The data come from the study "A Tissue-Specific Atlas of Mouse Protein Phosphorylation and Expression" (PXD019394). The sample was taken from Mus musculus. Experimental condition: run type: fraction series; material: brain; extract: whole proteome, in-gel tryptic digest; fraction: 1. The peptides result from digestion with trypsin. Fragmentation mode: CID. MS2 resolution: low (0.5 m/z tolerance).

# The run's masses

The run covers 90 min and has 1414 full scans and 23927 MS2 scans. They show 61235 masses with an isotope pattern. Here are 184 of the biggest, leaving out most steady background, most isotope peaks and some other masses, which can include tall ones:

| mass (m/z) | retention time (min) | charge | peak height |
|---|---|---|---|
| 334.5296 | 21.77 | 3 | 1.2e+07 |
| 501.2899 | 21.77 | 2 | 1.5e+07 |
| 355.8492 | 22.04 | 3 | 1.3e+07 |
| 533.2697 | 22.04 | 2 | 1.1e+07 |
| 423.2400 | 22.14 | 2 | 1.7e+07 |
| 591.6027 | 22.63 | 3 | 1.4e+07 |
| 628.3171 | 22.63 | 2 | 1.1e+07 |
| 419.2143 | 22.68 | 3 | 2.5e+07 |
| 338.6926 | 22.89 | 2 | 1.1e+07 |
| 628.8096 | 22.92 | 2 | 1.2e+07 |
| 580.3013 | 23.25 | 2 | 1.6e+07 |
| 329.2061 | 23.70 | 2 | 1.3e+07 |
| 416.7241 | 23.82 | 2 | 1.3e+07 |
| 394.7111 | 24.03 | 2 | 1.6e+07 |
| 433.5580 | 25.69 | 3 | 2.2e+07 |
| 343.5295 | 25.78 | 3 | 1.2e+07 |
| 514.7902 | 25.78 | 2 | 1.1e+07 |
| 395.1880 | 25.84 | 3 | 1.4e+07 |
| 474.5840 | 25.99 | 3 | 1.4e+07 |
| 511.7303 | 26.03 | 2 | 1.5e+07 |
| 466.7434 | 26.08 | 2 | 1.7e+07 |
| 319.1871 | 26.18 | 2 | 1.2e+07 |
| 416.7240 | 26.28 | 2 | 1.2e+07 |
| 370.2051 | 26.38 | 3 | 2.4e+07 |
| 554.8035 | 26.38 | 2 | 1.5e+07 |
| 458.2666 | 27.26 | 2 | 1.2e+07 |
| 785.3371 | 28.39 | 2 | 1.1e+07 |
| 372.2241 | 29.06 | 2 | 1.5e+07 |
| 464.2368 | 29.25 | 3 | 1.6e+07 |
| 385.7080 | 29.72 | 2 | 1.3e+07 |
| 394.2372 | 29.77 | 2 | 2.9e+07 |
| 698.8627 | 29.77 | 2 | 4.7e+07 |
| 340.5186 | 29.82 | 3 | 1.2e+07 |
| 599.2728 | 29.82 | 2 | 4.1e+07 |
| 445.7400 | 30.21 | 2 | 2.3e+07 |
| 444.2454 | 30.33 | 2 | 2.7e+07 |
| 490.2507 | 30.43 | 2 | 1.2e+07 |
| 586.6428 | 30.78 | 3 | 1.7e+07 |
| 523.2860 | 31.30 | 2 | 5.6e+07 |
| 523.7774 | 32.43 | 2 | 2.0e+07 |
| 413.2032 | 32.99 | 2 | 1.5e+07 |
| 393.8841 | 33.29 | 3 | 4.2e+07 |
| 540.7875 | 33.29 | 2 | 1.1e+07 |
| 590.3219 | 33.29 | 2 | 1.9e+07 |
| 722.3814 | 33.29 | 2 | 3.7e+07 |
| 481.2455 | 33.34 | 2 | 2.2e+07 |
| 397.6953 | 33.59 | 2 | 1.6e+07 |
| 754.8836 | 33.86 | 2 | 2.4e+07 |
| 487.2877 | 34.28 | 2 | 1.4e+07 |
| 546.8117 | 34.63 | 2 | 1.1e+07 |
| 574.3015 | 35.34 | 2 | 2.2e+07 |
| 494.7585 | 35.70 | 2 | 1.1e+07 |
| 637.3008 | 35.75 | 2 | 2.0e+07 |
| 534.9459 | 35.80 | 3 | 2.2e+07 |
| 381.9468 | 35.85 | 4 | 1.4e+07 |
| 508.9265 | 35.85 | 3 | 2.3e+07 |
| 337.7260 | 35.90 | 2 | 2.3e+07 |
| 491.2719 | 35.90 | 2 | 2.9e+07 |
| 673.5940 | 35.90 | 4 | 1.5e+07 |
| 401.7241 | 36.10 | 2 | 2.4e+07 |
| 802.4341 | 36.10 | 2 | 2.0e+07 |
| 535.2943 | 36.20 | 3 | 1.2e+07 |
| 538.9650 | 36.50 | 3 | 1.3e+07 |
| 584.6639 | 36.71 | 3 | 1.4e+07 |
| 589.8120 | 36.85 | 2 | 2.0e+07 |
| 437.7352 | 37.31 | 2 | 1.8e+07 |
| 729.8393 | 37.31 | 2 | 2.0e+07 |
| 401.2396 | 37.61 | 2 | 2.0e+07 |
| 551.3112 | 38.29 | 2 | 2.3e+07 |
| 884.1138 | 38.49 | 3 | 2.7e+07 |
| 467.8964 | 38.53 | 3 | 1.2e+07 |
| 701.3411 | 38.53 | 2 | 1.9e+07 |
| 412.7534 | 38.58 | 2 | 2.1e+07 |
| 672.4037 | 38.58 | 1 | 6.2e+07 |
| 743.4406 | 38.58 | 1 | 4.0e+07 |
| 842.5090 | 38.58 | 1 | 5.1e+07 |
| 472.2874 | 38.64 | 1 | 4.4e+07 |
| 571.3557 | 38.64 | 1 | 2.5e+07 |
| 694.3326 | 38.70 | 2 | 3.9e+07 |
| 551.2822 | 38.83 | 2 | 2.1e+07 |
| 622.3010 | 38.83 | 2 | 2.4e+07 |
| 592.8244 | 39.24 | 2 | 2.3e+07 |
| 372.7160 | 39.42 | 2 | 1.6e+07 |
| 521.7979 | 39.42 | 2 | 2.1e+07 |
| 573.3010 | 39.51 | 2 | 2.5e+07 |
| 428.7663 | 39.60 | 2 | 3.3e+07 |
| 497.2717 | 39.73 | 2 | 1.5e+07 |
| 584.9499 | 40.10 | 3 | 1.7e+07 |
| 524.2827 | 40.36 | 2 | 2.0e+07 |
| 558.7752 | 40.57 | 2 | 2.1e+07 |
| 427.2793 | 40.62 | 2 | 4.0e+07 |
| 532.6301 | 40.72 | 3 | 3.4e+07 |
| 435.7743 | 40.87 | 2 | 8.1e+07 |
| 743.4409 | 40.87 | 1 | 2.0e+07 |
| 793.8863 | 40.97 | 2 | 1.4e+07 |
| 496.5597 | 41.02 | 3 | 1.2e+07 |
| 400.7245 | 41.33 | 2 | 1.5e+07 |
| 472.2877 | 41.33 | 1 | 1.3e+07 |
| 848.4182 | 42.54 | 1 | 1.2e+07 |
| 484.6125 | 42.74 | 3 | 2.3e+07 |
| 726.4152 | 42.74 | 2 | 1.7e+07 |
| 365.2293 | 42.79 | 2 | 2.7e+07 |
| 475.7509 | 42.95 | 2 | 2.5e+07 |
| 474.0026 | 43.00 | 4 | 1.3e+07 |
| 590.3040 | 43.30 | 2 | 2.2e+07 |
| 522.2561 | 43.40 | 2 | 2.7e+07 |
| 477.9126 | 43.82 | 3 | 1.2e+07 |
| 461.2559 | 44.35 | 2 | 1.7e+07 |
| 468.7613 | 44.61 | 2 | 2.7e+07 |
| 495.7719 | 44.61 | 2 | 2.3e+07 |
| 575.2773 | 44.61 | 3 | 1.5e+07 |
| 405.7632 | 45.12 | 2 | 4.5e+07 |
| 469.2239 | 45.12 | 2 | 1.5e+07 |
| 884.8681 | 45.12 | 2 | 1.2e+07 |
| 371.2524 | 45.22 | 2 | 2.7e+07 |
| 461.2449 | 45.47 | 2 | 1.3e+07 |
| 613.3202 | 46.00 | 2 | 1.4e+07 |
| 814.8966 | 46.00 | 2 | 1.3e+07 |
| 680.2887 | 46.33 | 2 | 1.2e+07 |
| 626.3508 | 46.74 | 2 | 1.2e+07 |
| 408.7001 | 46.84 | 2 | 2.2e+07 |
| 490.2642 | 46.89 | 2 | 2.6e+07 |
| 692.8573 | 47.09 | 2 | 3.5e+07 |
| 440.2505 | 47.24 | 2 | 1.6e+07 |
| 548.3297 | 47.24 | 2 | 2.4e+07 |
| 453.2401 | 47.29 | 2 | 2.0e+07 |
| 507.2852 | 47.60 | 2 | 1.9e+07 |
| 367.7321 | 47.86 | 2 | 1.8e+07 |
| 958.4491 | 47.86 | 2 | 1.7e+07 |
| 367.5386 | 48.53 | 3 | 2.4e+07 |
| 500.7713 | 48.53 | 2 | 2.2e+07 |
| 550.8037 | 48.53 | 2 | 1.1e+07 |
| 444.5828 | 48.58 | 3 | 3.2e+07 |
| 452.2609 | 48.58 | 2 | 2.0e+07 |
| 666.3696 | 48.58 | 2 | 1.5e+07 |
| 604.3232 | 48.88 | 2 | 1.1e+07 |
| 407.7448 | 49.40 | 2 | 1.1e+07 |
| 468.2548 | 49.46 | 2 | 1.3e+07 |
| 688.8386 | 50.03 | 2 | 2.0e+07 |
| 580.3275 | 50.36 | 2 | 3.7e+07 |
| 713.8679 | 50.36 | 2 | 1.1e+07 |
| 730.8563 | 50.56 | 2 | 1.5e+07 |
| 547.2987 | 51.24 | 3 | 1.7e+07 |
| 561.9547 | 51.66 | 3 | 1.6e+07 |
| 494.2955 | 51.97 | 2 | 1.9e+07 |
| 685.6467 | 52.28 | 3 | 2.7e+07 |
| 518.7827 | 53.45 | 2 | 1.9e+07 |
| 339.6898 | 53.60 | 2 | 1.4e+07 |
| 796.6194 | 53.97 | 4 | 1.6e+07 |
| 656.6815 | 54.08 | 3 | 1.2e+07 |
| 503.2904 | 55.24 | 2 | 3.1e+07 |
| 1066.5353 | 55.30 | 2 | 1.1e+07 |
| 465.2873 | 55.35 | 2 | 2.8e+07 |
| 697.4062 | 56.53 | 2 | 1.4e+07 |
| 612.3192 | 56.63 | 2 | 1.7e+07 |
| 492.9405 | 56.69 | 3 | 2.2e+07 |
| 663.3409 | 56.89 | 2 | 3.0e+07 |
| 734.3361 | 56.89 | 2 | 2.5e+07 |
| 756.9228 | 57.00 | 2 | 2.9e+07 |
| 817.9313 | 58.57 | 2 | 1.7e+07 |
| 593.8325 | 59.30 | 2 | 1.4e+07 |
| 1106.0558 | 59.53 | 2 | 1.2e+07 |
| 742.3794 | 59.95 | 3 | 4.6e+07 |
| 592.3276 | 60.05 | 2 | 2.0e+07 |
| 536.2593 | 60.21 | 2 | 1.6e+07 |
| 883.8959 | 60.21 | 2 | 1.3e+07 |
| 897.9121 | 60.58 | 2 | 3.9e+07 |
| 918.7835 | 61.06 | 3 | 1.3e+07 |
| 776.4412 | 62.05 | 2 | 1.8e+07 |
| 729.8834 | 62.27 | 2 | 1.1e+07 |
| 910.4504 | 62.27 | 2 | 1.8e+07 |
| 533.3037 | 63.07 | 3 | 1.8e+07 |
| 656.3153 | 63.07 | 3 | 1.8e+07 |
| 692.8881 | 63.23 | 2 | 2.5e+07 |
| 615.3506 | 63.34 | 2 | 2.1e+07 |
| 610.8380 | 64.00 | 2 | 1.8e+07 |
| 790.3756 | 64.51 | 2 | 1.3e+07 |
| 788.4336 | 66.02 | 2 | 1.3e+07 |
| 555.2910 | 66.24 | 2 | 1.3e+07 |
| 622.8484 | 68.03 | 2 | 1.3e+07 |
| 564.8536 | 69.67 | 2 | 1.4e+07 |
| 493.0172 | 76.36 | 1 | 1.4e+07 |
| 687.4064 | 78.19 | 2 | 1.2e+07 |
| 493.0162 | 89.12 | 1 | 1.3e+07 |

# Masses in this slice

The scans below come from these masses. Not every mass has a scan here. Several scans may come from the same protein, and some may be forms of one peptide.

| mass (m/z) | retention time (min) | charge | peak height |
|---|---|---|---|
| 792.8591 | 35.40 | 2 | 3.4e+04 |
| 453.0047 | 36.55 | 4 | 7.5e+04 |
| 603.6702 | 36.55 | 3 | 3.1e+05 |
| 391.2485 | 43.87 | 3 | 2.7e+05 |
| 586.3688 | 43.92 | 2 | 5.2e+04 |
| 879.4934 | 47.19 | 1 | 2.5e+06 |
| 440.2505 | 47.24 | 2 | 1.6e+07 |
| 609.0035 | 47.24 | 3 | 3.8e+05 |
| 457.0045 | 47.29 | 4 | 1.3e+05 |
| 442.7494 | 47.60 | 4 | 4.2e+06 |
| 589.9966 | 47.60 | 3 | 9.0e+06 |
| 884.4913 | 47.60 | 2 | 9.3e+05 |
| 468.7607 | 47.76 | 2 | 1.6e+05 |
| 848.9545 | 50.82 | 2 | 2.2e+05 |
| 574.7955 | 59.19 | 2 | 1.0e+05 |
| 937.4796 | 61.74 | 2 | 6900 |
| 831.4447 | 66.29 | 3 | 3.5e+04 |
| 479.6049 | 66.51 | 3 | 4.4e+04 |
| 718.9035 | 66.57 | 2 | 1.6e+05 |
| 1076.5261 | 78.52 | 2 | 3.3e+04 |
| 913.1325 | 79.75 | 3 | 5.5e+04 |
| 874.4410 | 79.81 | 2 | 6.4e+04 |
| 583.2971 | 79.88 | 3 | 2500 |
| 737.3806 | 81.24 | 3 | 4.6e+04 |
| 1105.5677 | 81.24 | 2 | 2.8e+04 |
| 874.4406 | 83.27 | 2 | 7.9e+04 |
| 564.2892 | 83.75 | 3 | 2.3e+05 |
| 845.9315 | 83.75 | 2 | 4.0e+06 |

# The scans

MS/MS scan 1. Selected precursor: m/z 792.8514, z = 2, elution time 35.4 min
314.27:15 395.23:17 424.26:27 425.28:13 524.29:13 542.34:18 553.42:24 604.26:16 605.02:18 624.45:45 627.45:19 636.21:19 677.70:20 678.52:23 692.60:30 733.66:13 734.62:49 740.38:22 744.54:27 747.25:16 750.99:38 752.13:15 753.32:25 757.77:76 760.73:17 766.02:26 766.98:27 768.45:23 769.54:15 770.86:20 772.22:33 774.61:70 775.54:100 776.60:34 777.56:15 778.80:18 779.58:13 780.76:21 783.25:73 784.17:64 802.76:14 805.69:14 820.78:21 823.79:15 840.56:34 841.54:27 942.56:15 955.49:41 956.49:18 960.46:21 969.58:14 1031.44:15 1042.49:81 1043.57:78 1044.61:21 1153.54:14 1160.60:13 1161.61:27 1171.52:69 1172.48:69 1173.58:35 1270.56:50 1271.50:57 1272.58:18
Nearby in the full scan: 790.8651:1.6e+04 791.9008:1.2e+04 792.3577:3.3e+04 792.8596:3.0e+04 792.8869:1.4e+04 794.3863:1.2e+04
ID: EAIVESDSEAENYK via the M+1 peak, very likely
Annotated peaks: 1042.49 [y9+], 783.25 [p-H2O++], 1171.52 [y10+], 1270.56 [y11+], 624.45 [y5+], 955.49 [y8+], 840.56 [y7+], 692.60 [y12++], 424.26 [y3+], 744.54 [b7+], 753.32 [y6+], 553.42 [y4+], 960.46 [b9+], 956.49 [y8+ isotope], 542.34 [b5+], 395.23 [b4-H2O+], 942.56 [b9-H2O+], 314.27 [b3+], 1031.44 [b10+], 1153.54 [y10-H2O+], 524.29 [b5-H2O+], 1160.60 [b11+]

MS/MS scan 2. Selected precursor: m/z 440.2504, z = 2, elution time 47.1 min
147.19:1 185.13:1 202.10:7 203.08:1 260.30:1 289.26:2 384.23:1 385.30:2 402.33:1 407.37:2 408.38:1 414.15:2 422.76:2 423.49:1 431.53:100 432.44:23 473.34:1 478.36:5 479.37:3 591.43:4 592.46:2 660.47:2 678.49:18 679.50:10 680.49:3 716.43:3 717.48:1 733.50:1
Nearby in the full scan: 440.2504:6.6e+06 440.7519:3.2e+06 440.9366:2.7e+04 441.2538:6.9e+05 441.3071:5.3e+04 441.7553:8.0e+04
ID: SNSLAFIK, near certain
Annotated peaks: 431.53 [p-H2O++], 678.49 [y6+], 679.50 [y6+ isotope], 202.10 [b2+], 478.36 [y4+], 591.43 [y5+], 716.43 [b7-NH3+], 407.37 [y3+], 592.46 [y5+ isotope], 733.50 [b7+], 473.34 [b5+], 260.30 [y2+], 147.19 [y1+], 717.48 [b7-NH3+ isotope], 402.33 [b4+]

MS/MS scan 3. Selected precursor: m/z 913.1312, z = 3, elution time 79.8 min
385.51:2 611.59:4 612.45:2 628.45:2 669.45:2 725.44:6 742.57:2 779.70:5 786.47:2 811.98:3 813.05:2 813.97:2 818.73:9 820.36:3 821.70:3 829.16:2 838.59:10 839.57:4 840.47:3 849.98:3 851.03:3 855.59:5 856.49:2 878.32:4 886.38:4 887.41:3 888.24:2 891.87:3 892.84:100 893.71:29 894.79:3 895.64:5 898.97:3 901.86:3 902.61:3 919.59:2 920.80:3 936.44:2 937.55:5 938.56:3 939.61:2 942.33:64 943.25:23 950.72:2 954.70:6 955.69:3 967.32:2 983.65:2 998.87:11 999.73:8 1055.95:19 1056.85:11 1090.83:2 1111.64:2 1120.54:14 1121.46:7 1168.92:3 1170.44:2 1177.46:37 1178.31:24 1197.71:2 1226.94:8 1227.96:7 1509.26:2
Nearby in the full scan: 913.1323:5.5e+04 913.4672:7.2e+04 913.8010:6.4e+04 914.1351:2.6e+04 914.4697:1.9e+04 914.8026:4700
ID: N[Deamidated]GIVNENIVPEGYDFVFRPISASAK, long shot; else NGIVNEN[Deamidated]IVPEGYDFVFRPISASAK, long shot; else NGIVN[Deamidated]ENIVPEGYDFVFRPISASAK, long shot
Positional isomers that this scan does not fully resolve.
Annotated peaks, assuming the first: 892.84 [y16++], 942.33 [y17++], 1177.46 [y21++], 1055.95 [y19++], 1120.54 [y20++], 998.87 [y18++], 838.59 [b8-NH3+], 855.59 [b8+], 937.55 [b9-NH3+], 839.57 [b8-NH3+ isotope], 938.56 [b9-NH3+ isotope], 669.45 [y12++], 856.49 [b8+ isotope], 936.44 [b9-H2O+]

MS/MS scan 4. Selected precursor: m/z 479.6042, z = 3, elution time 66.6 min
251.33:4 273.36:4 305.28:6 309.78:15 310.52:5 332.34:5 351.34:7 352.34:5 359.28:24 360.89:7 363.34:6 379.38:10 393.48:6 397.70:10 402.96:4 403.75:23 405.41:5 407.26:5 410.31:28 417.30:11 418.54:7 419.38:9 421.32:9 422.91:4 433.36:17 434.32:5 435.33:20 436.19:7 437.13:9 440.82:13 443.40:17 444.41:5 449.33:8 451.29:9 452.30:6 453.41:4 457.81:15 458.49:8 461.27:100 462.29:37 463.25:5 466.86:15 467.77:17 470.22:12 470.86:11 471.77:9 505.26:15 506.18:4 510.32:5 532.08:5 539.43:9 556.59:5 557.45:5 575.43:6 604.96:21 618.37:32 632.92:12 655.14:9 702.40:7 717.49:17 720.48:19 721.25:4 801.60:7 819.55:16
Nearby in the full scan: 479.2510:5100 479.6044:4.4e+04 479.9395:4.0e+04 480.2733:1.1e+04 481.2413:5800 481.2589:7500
ID: TATGLLYVIETQK, near certain
Annotated peaks: 618.37 [y5+], 410.31 [b8++], 359.28 [y6++ or y3-NH3+], 720.48 [b7+], 717.49 [y6+], 819.55 [b8+], 505.26 [y4+], 457.81 [b9-H2O++], 309.78 [y5++], 466.86 [b9++], 440.82 [y7++], 632.92 [y11++], 539.43 [b6-H2O+], 702.40 [b7-H2O+], 360.89 [b7++], 506.18 [y4+ isotope]

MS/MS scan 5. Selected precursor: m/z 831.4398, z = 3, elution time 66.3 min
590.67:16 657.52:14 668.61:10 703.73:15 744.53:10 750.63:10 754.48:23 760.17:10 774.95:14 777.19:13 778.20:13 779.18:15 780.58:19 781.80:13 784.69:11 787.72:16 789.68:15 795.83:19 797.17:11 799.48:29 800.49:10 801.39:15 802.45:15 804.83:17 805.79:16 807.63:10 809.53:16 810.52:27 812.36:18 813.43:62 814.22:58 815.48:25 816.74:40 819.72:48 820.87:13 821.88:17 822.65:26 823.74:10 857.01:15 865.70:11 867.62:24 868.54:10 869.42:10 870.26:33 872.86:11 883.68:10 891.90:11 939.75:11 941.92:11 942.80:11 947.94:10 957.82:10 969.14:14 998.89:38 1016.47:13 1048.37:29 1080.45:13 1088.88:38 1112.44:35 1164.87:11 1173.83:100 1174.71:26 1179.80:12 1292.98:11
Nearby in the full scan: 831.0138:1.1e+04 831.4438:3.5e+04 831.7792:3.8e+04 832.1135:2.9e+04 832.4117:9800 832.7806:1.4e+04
ID: GLVGAVTRPTGGIIDM[Oxidation]ASSTFQGIK, near certain
Annotated peaks: 1173.83 [b24++], 813.43 [b17++], 1088.88 [b22++], 998.89 [y19++], 1112.44 [y22++], 870.26 [y17++], 1048.37 [y20++], 867.62 [y8+], 754.48 [b8+], 780.58 [y7+], 590.67 [b13++], 857.01 [b18++], 657.52 [y12++], 778.20 [b16++], 1179.80 [b13+], 1292.98 [b14+], 868.54 [y8+ isotope]

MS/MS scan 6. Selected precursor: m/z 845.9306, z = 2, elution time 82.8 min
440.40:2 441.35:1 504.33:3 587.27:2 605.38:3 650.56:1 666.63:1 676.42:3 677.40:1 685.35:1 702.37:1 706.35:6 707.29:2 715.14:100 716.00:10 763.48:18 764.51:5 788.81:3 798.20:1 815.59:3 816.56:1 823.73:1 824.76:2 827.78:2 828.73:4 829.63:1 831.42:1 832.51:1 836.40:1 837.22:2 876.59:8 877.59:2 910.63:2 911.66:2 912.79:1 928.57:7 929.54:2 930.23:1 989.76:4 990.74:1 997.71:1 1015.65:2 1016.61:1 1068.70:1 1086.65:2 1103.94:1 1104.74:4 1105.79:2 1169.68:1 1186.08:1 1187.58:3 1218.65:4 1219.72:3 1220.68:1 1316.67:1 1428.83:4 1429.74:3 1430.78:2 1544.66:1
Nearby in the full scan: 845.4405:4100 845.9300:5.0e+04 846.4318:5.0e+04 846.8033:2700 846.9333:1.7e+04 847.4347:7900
ID: DFPLNDLLSATELDK, near certain
Annotated peaks: 715.14 [y13++], 763.48 [y7+], 876.59 [y8+], 928.57 [b8+], 764.51 [y7+ isotope], 1428.83 [y13+], 1218.65 [y11+], 989.76 [y9+], 1104.74 [y10+], 676.42 [y6+], 1429.74 [b13+], 1187.58 [b11+], 605.38 [y5+], 1219.72 [y11+ isotope], 504.33 [y4+], 815.59 [b7+], 1015.65 [b9+], 911.66 [b8-NH3+], 929.54 [b8+ isotope], 1105.79 [y10+ isotope], 1430.78 [b13+ isotope], 877.59 [y8+ isotope], 990.74 [y9+ isotope], 677.40 [y6+ isotope], 1016.61 [b9+ isotope], 816.56 [b7+ isotope], 912.79 [b8-NH3+ isotope]

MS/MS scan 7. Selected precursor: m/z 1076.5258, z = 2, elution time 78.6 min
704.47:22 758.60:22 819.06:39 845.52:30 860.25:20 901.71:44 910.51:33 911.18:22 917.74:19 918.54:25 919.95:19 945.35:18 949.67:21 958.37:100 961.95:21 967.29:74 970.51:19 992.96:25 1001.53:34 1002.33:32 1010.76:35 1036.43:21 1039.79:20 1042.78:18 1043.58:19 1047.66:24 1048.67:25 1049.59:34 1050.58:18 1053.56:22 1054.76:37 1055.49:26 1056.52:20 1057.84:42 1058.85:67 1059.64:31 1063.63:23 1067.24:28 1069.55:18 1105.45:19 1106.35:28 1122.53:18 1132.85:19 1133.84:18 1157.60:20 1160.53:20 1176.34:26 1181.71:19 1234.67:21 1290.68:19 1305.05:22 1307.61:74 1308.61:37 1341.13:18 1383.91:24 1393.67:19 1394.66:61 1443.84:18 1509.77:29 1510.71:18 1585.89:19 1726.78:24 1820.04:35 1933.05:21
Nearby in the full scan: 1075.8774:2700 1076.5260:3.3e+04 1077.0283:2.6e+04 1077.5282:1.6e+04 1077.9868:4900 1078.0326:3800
ID: VLTLSEDSPYETLHSFISN, near certain
Annotated peaks: 967.29 [b17++], 1307.61 [y11+], 1394.66 [y12+], 1308.61 [y11+ isotope], 1820.04 [b16+], 1010.76 [b18++], 910.51 [b16++], 845.52 [b8+], 1509.77 [y13+], 918.54 [y8+], 1047.66 [y9+], 704.47 [y6+], 758.60 [b7+], 1234.67 [b11+], 1933.05 [b17+], 1585.89 [b14+], 1290.68 [y11-NH3+], 970.51 [y17++], 919.95 [y16++], 1510.71 [y13+ isotope]

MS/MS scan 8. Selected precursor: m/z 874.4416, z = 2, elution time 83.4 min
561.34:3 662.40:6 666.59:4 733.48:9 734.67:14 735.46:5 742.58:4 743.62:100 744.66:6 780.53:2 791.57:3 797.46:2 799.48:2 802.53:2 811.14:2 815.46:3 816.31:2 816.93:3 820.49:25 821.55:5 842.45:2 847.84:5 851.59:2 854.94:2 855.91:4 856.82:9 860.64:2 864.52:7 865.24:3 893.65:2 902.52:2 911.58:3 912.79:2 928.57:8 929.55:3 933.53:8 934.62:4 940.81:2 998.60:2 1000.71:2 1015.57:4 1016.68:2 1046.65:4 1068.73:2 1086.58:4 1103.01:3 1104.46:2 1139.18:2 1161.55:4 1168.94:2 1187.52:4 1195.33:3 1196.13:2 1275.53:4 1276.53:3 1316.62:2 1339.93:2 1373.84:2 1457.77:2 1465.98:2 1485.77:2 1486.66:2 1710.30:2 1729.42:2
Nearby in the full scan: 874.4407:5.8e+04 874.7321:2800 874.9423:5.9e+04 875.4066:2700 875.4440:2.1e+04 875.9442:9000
ID: DFPLNDLLSATE[Carbamidomethyl]LDK, toss-up; else DFPLNDLLSATELD[Carbamidomethyl]K, long shot
Positional isomers that this scan does not fully resolve.
Annotated peaks, assuming the first: 743.62 [y13++], 820.49 [y7+], 734.67 [y13-H2O++], 733.48 [y6+], 933.53 [y8+], 928.57 [b8+], 662.40 [y5+], 821.55 [y7+ isotope], 1187.52 [b11+], 934.62 [y8+ isotope], 1046.65 [y9+], 1015.57 [b9+], 1086.58 [b10+], 561.34 [y4+], 929.55 [b8+ isotope], 815.46 [b7+], 911.58 [b8-NH3+], 816.93 [y14++], 998.60 [b9-NH3+], 1016.68 [b9+ isotope], 797.46 [b7-H2O+], 816.31 [b7+ isotope]

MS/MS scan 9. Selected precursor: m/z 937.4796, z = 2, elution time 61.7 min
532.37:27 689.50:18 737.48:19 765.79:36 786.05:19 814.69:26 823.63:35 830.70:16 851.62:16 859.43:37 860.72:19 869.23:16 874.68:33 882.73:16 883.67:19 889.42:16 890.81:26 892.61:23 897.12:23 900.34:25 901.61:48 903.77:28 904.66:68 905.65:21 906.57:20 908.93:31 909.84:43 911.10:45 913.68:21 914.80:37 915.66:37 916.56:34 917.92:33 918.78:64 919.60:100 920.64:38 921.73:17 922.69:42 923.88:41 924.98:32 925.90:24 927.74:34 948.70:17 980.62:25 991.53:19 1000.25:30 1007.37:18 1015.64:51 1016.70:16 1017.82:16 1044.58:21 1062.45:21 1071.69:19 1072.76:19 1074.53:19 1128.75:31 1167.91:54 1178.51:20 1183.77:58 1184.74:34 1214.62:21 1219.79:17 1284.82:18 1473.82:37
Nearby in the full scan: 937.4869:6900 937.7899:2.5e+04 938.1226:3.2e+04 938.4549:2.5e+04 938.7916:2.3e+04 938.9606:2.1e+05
ID: VED[Carbamidomethyl]PTFLNQLQSGVNR, long shot; else [Carbamidomethyl]-VEDPTFLNQLQSGVNR, long shot
Positional isomers that this scan does not fully resolve.
Annotated peaks, assuming the first: 1015.64 [y9+], 901.61 [y8+], 1473.82 [y13+], 859.43 [b7+], 823.63 [y14++], 1128.75 [y10+], 532.37 [y5+], 814.69 [y14-H2O++], 1214.62 [b10+], 737.48 [y13++], 1016.70 [y9+ isotope]

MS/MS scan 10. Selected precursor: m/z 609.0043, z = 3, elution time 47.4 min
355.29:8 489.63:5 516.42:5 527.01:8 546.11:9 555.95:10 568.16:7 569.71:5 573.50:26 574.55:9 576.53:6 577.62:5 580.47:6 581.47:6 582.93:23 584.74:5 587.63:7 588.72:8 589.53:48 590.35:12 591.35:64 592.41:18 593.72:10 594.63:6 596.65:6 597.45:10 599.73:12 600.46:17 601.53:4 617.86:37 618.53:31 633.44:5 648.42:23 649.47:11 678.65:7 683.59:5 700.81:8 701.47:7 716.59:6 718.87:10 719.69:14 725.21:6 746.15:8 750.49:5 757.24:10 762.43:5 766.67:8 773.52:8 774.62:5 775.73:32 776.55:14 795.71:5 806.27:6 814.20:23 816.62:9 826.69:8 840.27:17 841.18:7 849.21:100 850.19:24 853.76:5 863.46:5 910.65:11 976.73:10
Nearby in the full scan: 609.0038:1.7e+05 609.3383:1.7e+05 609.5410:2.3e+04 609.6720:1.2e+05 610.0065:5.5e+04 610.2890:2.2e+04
ID: KFLSDPQVHTVLVE[Carbamidomethyl]R, toss-up; else KFLSDPQVH[Carbamidomethyl]TVLVER, long shot
Positional isomers that this scan does not fully resolve.
Annotated peaks, assuming the first: 849.21 [y14++], 591.35 [b5+], 617.86 [y10++], 775.73 [y13++], 573.50 [y4+], 592.41 [b5+ isotope], 910.65 [y7+], 718.87 [y12++], 574.55 [y4+ isotope], 816.62 [b7+], 527.01 [b9++], 773.52 [y6+], 569.71 [y9++], 683.59 [b12++]

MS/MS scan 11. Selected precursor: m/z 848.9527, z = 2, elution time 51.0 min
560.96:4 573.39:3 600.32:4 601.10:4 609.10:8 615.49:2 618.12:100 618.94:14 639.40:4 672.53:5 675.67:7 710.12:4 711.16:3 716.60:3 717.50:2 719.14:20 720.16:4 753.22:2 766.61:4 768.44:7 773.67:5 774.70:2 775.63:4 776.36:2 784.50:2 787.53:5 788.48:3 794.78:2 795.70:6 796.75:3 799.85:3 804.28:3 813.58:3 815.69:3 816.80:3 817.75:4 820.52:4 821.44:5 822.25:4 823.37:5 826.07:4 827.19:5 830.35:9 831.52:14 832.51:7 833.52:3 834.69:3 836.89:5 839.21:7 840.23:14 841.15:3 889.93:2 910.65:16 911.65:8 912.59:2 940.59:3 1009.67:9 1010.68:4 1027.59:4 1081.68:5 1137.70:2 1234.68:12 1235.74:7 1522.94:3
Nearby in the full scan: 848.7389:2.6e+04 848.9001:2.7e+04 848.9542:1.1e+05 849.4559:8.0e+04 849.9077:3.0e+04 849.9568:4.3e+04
ID: FLSDPQVHTVLVE[Carbamidomethyl]R, likely; else FLSDPQVH[Carbamidomethyl]TVLVER, long shot
Positional isomers that this scan does not fully resolve.
Annotated peaks, assuming the first: 618.12 [y10++], 719.14 [y12++], 910.65 [y7+], 840.23 [p-H2O++], 1234.68 [y10+], 1009.67 [y8+], 609.10 [y10-H2O++], 911.65 [y7+ isotope], 1235.74 [y10+ isotope], 787.53 [b7+], 773.67 [y6+], 672.53 [y5+], 1010.68 [y8+ isotope], 1522.94 [b13+], 573.39 [y4+], 788.48 [b7+ isotope], 1137.70 [y9+], 774.70 [y6+ isotope]

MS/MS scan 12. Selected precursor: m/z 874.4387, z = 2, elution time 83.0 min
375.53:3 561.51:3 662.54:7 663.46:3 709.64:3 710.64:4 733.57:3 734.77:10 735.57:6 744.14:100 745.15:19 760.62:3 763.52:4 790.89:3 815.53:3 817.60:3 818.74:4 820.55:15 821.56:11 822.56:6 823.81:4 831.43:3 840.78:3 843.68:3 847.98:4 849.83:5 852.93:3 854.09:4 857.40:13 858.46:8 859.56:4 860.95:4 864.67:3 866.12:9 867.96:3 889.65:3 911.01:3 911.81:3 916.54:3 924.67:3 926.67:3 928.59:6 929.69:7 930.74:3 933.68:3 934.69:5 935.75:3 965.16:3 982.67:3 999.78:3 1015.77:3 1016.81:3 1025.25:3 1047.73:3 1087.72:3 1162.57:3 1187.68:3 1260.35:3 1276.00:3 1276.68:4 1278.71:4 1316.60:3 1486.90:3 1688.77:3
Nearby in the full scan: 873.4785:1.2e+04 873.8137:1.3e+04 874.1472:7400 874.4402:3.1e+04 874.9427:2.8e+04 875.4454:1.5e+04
ID: DFPLNDLLSATE[Carbamidomethyl]LDK, toss-up; else DFPLNDLLSATELD[Carbamidomethyl]K, long shot
Positional isomers that this scan does not fully resolve.
Annotated peaks, assuming the first: 820.55 [y7+], 734.77 [y13-H2O++], 662.54 [y5+], 928.59 [b8+], 561.51 [y4+], 733.57 [y6+], 375.53 [y3+], 1187.68 [b11+], 1486.90 [b13+], 815.53 [b7+], 1015.77 [b9+], 663.46 [y5+ isotope], 933.68 [y8+], 916.54 [y8-NH3+]

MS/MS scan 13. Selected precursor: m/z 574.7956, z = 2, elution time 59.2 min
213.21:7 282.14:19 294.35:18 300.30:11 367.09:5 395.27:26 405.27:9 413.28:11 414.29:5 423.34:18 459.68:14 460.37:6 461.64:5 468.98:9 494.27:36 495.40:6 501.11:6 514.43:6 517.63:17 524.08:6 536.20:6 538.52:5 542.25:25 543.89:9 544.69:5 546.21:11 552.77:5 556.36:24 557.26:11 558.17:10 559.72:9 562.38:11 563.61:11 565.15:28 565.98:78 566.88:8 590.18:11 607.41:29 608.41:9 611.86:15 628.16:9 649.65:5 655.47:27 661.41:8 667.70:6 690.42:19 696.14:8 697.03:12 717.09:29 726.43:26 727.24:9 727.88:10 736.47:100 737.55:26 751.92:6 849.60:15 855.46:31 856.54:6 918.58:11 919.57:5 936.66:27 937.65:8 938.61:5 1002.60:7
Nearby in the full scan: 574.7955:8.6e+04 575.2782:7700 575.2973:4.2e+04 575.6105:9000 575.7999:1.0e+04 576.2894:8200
ID: DPSLELAEFK, near certain
Annotated peaks: 736.47 [y6+], 565.98 [p-H2O++], 494.27 [y4+], 855.46 [b8+], 607.41 [y5+], 936.66 [y8+], 655.47 [b6+], 737.55 [y6+ isotope], 395.27 [b4-H2O+], 726.43 [b7+], 542.25 [b5+], 282.14 [b3-H2O+], 423.34 [y3+], 294.35 [y2+], 517.63 [y9++], 849.60 [y7+], 300.30 [b3+], 918.58 [y8-H2O+], 413.28 [b4+], 468.98 [y8++], 405.27 [y3-H2O+], 608.41 [y5+ isotope], 727.24 [b7+ isotope], 937.65 [y8+ isotope], 1002.60 [b9+], 213.21 [b2+], 495.40 [y4+ isotope], 856.54 [b8+ isotope], 514.43 [a5+]

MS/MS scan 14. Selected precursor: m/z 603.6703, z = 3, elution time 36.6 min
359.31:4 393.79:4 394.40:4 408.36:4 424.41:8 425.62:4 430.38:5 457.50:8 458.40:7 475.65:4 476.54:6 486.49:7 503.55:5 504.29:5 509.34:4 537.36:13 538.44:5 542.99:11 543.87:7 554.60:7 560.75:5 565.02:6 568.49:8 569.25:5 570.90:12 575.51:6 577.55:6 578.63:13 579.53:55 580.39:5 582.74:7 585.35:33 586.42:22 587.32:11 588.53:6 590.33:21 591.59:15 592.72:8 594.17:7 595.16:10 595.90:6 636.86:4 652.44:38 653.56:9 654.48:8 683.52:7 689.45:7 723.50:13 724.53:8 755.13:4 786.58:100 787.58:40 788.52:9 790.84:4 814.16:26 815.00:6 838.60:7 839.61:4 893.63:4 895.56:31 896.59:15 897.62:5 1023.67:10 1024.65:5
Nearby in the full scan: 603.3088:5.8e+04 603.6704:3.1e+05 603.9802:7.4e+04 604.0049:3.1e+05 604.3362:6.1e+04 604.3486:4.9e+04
ID: RAPVIDAD[Carbamidomethyl]KPVSSQLR, very likely; else RAPVIDADK[Carbamidomethyl]PVSSQLR, long shot
Positional isomers that this scan does not fully resolve.
Annotated peaks, assuming the first: 786.58 [y7+], 579.53 [y10++], 787.58 [y7+ isotope], 652.44 [b6+], 895.56 [b8+], 590.33 [y5+], 896.59 [b8+ isotope], 723.50 [b7+], 537.36 [b5+], 1023.67 [b9+], 653.56 [b6+ isotope], 424.41 [b4+], 724.53 [b7+ isotope], 689.45 [y6+], 538.44 [b5+ isotope], 1024.65 [b9+ isotope], 636.86 [y11++]

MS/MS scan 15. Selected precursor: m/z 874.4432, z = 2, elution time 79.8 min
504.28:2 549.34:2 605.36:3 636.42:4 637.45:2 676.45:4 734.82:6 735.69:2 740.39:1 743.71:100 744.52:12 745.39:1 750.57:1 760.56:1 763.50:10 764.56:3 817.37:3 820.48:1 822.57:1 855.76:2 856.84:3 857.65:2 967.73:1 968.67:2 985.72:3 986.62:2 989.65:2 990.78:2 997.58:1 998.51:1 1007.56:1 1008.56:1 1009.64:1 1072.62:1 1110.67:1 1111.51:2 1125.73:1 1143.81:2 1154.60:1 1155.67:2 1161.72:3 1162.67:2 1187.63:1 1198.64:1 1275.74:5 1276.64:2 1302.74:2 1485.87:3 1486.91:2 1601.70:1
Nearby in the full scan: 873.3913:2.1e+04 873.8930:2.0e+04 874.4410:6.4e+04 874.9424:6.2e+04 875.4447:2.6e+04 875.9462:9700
Relative to scan 6, the neutral mass is about 57.03 Da heavier. Shared peaks include scan 6's y5+, y6+ and y7+. Shifted by that mass: scan 6's b8+ to 985.72, b9+ to 1072.62, y10+ to 1161.72, y11+ to 1275.74, y13+ to 1485.87.
ID: DFPLND[Carbamidomethyl]LLSATELDK, very likely
Annotated peaks: 743.71 [y13++], 763.50 [y7+], 1275.74 [y11+], 676.45 [y6+], 1485.87 [y13+], 985.72 [b8+], 1161.72 [y10+], 605.36 [y5+], 764.56 [y7+ isotope], 1276.64 [y11+ isotope], 986.62 [b8+ isotope], 1162.67 [y10+ isotope], 1072.62 [b9+]

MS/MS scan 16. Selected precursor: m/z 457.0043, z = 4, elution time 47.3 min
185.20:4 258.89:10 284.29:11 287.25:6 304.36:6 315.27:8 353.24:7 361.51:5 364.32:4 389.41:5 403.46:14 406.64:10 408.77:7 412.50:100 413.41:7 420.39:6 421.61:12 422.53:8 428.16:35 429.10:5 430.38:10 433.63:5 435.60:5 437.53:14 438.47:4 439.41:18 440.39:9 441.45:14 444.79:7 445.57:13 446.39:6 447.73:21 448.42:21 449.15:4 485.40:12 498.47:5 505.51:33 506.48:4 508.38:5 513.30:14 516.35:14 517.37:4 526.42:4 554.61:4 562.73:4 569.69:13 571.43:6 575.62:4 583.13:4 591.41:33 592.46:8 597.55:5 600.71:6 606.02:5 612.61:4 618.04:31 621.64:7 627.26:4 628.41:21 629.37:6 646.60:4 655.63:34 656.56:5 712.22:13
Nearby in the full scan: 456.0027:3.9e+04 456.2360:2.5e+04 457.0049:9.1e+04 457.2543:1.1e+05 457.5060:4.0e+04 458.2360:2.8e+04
ID: KFLSDPQVH[Carbamidomethyl]TVLVER, likely
Annotated peaks: 412.50 [y10+++], 655.63 [b11++], 591.41 [b5+], 505.51 [y8++], 618.04 [y10++], 516.35 [y4+], 403.46 [y3+], 437.53 [b11+++], 712.22 [b12++], 569.69 [y9++], 258.89 [y4++], 592.46 [b5+ isotope], 389.41 [b3+], 517.37 [y4+ isotope]

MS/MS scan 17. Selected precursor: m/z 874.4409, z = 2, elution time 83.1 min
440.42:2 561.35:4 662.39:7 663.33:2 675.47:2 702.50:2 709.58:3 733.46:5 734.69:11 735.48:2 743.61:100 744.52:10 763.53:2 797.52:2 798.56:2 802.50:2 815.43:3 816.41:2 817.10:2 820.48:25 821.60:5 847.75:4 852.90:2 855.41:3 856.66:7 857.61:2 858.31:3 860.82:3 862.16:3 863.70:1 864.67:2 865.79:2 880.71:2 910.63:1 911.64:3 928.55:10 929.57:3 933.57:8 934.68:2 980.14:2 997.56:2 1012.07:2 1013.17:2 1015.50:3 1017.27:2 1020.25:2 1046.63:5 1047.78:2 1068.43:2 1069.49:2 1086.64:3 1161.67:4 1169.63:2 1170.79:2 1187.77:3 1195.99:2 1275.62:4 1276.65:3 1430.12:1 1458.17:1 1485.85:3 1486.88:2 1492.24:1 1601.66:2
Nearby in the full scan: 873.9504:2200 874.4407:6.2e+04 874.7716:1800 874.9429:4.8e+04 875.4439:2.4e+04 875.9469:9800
ID: DFPLNDLLSATE[Carbamidomethyl]LDK, toss-up; else DFPLNDLLSATELD[Carbamidomethyl]K, long shot
Positional isomers that this scan does not fully resolve.
Annotated peaks, assuming the first: 743.61 [y13++], 820.48 [y7+], 734.69 [y13-H2O++], 928.55 [b8+], 933.57 [y8+], 662.39 [y5+], 821.60 [y7+ isotope], 733.46 [y6+], 1046.63 [y9+], 1275.62 [y11+], 1161.67 [y10+], 561.35 [y4+], 929.57 [b8+ isotope], 1187.77 [b11+], 1015.50 [b9+], 1485.85 [y13+], 911.64 [b8-NH3+], 1276.65 [y11+ isotope], 815.43 [b7+], 1086.64 [b10+], 702.50 [b6+], 997.56 [b9-H2O+], 817.10 [y14++], 1047.78 [y9+ isotope], 663.33 [y5+ isotope], 934.68 [y8+ isotope]

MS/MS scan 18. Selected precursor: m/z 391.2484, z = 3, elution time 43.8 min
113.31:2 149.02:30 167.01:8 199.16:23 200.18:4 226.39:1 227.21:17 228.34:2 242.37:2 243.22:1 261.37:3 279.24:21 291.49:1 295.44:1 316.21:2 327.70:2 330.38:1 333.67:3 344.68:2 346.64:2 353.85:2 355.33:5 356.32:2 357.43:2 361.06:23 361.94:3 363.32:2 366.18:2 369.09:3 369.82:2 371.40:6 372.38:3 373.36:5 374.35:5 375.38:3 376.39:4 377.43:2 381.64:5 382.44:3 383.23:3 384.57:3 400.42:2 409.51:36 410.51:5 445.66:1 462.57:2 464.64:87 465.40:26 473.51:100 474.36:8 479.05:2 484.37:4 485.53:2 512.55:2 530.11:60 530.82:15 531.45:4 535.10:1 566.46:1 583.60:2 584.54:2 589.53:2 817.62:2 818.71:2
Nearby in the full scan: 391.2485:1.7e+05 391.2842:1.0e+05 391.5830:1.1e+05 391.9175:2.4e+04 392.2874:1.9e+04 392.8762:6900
ID: ILQPHVIPVR, near certain
Annotated peaks: 473.51 [y8++], 530.11 [y9++], 409.51 [y7++], 361.06 [y6++], 199.16 [a2+], 227.21 [b2+], 371.40 [y3+], 355.33 [b3+], 484.37 [y4+], 583.60 [y5+], 356.32 [b3+ isotope]

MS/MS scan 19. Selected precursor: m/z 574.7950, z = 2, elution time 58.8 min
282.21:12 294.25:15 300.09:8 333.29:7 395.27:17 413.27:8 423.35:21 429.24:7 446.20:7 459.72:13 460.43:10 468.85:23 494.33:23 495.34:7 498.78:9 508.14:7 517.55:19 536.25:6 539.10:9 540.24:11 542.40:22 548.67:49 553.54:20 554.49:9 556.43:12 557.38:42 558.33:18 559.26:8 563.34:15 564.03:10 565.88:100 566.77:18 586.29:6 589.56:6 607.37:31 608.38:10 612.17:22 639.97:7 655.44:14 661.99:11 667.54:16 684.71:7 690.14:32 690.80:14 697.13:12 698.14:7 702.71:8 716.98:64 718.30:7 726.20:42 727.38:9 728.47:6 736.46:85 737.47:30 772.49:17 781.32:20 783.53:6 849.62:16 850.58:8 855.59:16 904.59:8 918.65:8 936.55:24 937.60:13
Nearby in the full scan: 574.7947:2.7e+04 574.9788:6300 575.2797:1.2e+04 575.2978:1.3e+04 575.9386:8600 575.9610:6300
The same precursor as scan 13 and at about the same time. Recurring here: that scan's y3+, y4+, y5+, y6+, y7+, y8+, y8++ and y9++.
ID: DPSLELAEFK, near certain
Annotated peaks: 565.88 [p-H2O++], 736.46 [y6+], 726.20 [b7+], 607.37 [y5+], 737.47 [y6+ isotope], 936.55 [y8+], 468.85 [y8++], 494.33 [y4+], 542.40 [b5+], 423.35 [y3+], 517.55 [y9++], 395.27 [b4-H2O+], 855.59 [b8+], 849.62 [y7+], 294.25 [y2+], 655.44 [b6+], 937.60 [y8+ isotope], 282.21 [b3-H2O+], 608.38 [y5+ isotope], 727.38 [b7+ isotope], 850.58 [y7+ isotope], 413.27 [b4+], 300.09 [b3+], 718.30 [y6-H2O+], 495.34 [y4+ isotope], 589.56 [y5-H2O+]

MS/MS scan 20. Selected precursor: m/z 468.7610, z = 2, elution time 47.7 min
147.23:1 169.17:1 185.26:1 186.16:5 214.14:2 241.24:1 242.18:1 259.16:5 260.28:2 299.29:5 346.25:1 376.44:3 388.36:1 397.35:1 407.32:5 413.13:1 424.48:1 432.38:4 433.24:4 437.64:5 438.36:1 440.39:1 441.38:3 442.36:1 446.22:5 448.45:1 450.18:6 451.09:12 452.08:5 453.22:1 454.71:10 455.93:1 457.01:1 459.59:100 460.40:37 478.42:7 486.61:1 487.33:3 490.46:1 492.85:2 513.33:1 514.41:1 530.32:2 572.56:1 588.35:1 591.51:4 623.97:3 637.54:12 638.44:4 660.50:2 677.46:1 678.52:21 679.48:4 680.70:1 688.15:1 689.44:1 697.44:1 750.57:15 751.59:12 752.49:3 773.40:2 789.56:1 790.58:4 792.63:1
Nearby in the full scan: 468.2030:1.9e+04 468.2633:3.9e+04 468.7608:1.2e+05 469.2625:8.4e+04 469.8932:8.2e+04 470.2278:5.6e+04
Compared with scan 2, the neutral mass is about 57.02 Da heavier. Recurring here: scan 2's y2+, y3+, y4+, y5+ and y6+. Shifted by that mass: that scan's b2+ to 259.16, b5+ to 530.32, b7+ to 790.58.
ID: [Carbamidomethyl]-SNSLAFIK, very likely
Annotated peaks: 459.59 [p-H2O++], 678.52 [y6+], 478.42 [y4+], 259.16 [b2+], 407.32 [y3+], 591.51 [y5+], 679.48 [y6+ isotope], 790.58 [b7+], 441.38 [b4-H2O+], 260.28 [y2+], 530.32 [b5+]

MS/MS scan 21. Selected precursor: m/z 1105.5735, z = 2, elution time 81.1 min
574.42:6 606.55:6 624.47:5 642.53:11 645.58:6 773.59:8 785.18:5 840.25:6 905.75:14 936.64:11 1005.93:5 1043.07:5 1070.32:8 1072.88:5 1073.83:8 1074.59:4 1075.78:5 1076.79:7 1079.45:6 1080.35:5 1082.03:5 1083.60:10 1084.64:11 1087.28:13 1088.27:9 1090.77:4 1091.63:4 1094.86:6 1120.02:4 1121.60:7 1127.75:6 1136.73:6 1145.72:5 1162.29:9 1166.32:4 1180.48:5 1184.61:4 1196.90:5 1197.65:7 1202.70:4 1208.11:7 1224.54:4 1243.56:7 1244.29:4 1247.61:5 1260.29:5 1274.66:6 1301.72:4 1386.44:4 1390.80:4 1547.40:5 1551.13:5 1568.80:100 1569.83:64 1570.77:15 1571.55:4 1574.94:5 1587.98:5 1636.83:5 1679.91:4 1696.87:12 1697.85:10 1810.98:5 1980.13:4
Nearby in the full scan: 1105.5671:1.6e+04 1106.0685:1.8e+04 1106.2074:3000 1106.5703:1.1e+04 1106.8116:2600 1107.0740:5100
ID: VTTVLQPC[Carbamidomethyl]DLFYQATQLGR, very likely
Annotated peaks: 1568.80 [y13+], 1569.83 [y13+ isotope], 905.75 [y15++], 1696.87 [y14+], 936.64 [y8+], 642.53 [b6+], 1083.60 [y9+], 1697.85 [y14+ isotope], 773.59 [y7+], 1127.75 [b10+], 574.42 [y5+], 645.58 [y6+], 1274.66 [b11+], 1636.83 [b14+], 785.18 [y13++], 1196.90 [y10+], 624.47 [b6-H2O+], 1679.91 [y14-NH3+]

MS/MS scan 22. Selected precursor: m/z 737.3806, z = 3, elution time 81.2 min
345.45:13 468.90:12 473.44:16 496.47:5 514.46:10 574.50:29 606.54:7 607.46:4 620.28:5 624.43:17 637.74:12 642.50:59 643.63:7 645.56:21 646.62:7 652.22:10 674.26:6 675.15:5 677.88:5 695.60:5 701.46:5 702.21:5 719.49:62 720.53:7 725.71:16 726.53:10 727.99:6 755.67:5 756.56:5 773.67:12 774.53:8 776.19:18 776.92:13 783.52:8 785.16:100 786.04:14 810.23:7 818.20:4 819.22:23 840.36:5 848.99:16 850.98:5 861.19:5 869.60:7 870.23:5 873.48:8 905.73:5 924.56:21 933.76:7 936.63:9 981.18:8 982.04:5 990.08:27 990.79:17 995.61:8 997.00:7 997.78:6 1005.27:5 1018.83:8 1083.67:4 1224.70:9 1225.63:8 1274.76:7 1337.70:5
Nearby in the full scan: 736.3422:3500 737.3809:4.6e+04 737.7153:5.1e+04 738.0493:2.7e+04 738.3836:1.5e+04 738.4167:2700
Same neutral mass as scan 21, in a different charge state and at about the same time. The peaks in common include that scan's b11+, y5+, y6+, y7+, y8+, y9+, y13++ and y15++.
ID: VTTVLQPC[Carbamidomethyl]DLFYQATQLGR, near certain
Annotated peaks: 785.16 [y13++], 719.49 [b12++], 642.50 [b6+], 574.50 [y5+], 990.08 [b17++], 819.22 [b14++], 924.56 [b16-H2O++], 645.56 [y6+], 776.19 [y13-H2O++], 624.43 [b6-H2O+], 848.99 [y14++], 473.44 [y4+], 345.45 [y3+], 773.67 [y7+], 468.90 [y8++], 514.46 [b5+], 936.63 [y8+], 1018.83 [b18++], 783.52 [b13++], 981.18 [b17-H2O++], 1274.76 [b11+], 933.76 [b16++], 646.62 [y6+ isotope], 643.63 [b6+ isotope], 869.60 [b15++], 496.47 [b5-H2O+], 905.73 [y15++], 1083.67 [y9+]

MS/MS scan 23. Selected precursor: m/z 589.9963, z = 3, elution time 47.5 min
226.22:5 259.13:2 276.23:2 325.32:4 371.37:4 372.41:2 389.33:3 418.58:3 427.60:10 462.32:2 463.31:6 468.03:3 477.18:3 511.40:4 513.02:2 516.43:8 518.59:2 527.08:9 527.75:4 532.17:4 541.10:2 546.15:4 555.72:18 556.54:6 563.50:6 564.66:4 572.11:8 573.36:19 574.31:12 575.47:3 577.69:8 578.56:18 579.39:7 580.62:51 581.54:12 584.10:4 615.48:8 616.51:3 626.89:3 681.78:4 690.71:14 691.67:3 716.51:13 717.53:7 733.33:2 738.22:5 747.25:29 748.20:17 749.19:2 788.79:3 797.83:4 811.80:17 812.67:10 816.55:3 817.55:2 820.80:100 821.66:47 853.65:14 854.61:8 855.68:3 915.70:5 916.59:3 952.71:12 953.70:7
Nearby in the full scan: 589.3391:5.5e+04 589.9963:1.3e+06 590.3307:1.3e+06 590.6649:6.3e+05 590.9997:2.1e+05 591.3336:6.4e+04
ID: KFLSDPQVHTVLVER, near certain
Annotated peaks: 820.80 [y14++], 580.62 [y10-H2O++], 747.25 [y13++], 573.36 [b5-H2O+], 853.65 [y7+], 690.71 [y12++], 716.51 [y6+], 952.71 [y8+], 427.60 [y7++], 527.08 [b9++], 854.61 [y7+ isotope], 516.43 [y4+], 615.48 [y5+], 717.53 [y6+ isotope], 953.70 [y8+ isotope], 915.70 [b8+], 371.37 [b3-H2O+], 626.89 [b11++], 616.51 [y5+ isotope], 389.33 [b3+], 816.55 [b7+], 276.23 [b2+]

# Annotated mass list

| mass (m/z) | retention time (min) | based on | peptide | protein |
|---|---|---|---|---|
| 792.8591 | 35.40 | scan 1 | EAIVESDSEAENYK via the M+1 peak | Vps13a |
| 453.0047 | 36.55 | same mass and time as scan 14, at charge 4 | RAPVIDAD[Carbamidomethyl]KPVSSQLR (site uncertain) | Dync1h1 |
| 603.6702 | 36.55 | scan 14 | RAPVIDAD[Carbamidomethyl]KPVSSQLR (site uncertain) | Dync1h1 |
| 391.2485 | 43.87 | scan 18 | ILQPHVIPVR | Vps13a |
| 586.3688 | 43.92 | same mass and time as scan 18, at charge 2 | ILQPHVIPVR | Vps13a |
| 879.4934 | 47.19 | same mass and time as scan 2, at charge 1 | SNSLAFIK | Dync1h1 |
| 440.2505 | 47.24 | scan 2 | SNSLAFIK | Dync1h1 |
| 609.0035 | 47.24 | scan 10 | KFLSDPQVHTVLVE[Carbamidomethyl]R (uncertain) | Dync1h1, if the peptide is right |
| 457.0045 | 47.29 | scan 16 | KFLSDPQVH[Carbamidomethyl]TVLVER (uncertain) | Dync1h1, if the peptide is right |
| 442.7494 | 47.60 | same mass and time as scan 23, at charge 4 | KFLSDPQVHTVLVER | Dync1h1 |
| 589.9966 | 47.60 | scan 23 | KFLSDPQVHTVLVER | Dync1h1 |
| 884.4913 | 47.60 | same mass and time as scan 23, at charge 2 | KFLSDPQVHTVLVER | Dync1h1 |
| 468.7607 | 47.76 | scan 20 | [Carbamidomethyl]-SNSLAFIK | Dync1h1 |
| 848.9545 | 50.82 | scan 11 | FLSDPQVHTVLVE[Carbamidomethyl]R (uncertain) | Dync1h1, if the peptide is right |
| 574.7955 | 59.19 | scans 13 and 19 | DPSLELAEFK | Vps13a |
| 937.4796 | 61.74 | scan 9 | VED[Carbamidomethyl]PTFLNQLQSGVNR (only a guess) | Dync1h1, if the peptide is right |
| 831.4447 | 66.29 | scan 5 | GLVGAVTRPTGGIIDM[Oxidation]ASSTFQGIK | Vps13a |
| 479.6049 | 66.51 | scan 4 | TATGLLYVIETQK | Vps13a |
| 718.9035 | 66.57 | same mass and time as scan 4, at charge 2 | TATGLLYVIETQK | Vps13a |
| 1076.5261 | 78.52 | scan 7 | VLTLSEDSPYETLHSFISN | Dync1h1 |
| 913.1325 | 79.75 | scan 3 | N[Deamidated]GIVNENIVPEGYDFVFRPISASAK (only a guess) | Vps13a, if the peptide is right |
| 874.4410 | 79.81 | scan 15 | DFPLND[Carbamidomethyl]LLSATELDK | Dync1h1 |
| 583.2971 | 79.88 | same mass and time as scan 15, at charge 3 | DFPLND[Carbamidomethyl]LLSATELDK | Dync1h1 |
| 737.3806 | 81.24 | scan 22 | VTTVLQPC[Carbamidomethyl]DLFYQATQLGR | Vps13a |
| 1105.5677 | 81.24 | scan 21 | VTTVLQPC[Carbamidomethyl]DLFYQATQLGR | Vps13a |
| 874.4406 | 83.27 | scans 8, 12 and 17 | DFPLNDLLSATE[Carbamidomethyl]LDK (only a guess) | Dync1h1, if the peptide is right |
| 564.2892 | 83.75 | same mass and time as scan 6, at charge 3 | DFPLNDLLSATELDK | Dync1h1 |
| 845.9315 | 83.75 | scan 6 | DFPLNDLLSATELDK | Dync1h1 |

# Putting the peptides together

- Scans 1, 4, 5, 13, 18, 19, 21 and 22: 6 peptides of Intermembrane lipid transfer protein VPS13A (Vps13a, Q5H8C4). These scans cover residues 629-641, 1416-1425, 1612-1630, 1805-1818, 2606-2615 and 2993-3017 of its 3166 residues. Scan 3 may belong here too.
- Scans 2, 6, 7, 14, 15, 20 and 23: 5 peptides of Cytoplasmic dynein 1 heavy chain 1 (Dync1h1, Q9JHU4). These scans cover residues 65-79, 111-153 and 336-350 of its 4644 residues. Scans 8, 9, 10, 11, 12, 16 and 17 may belong here too.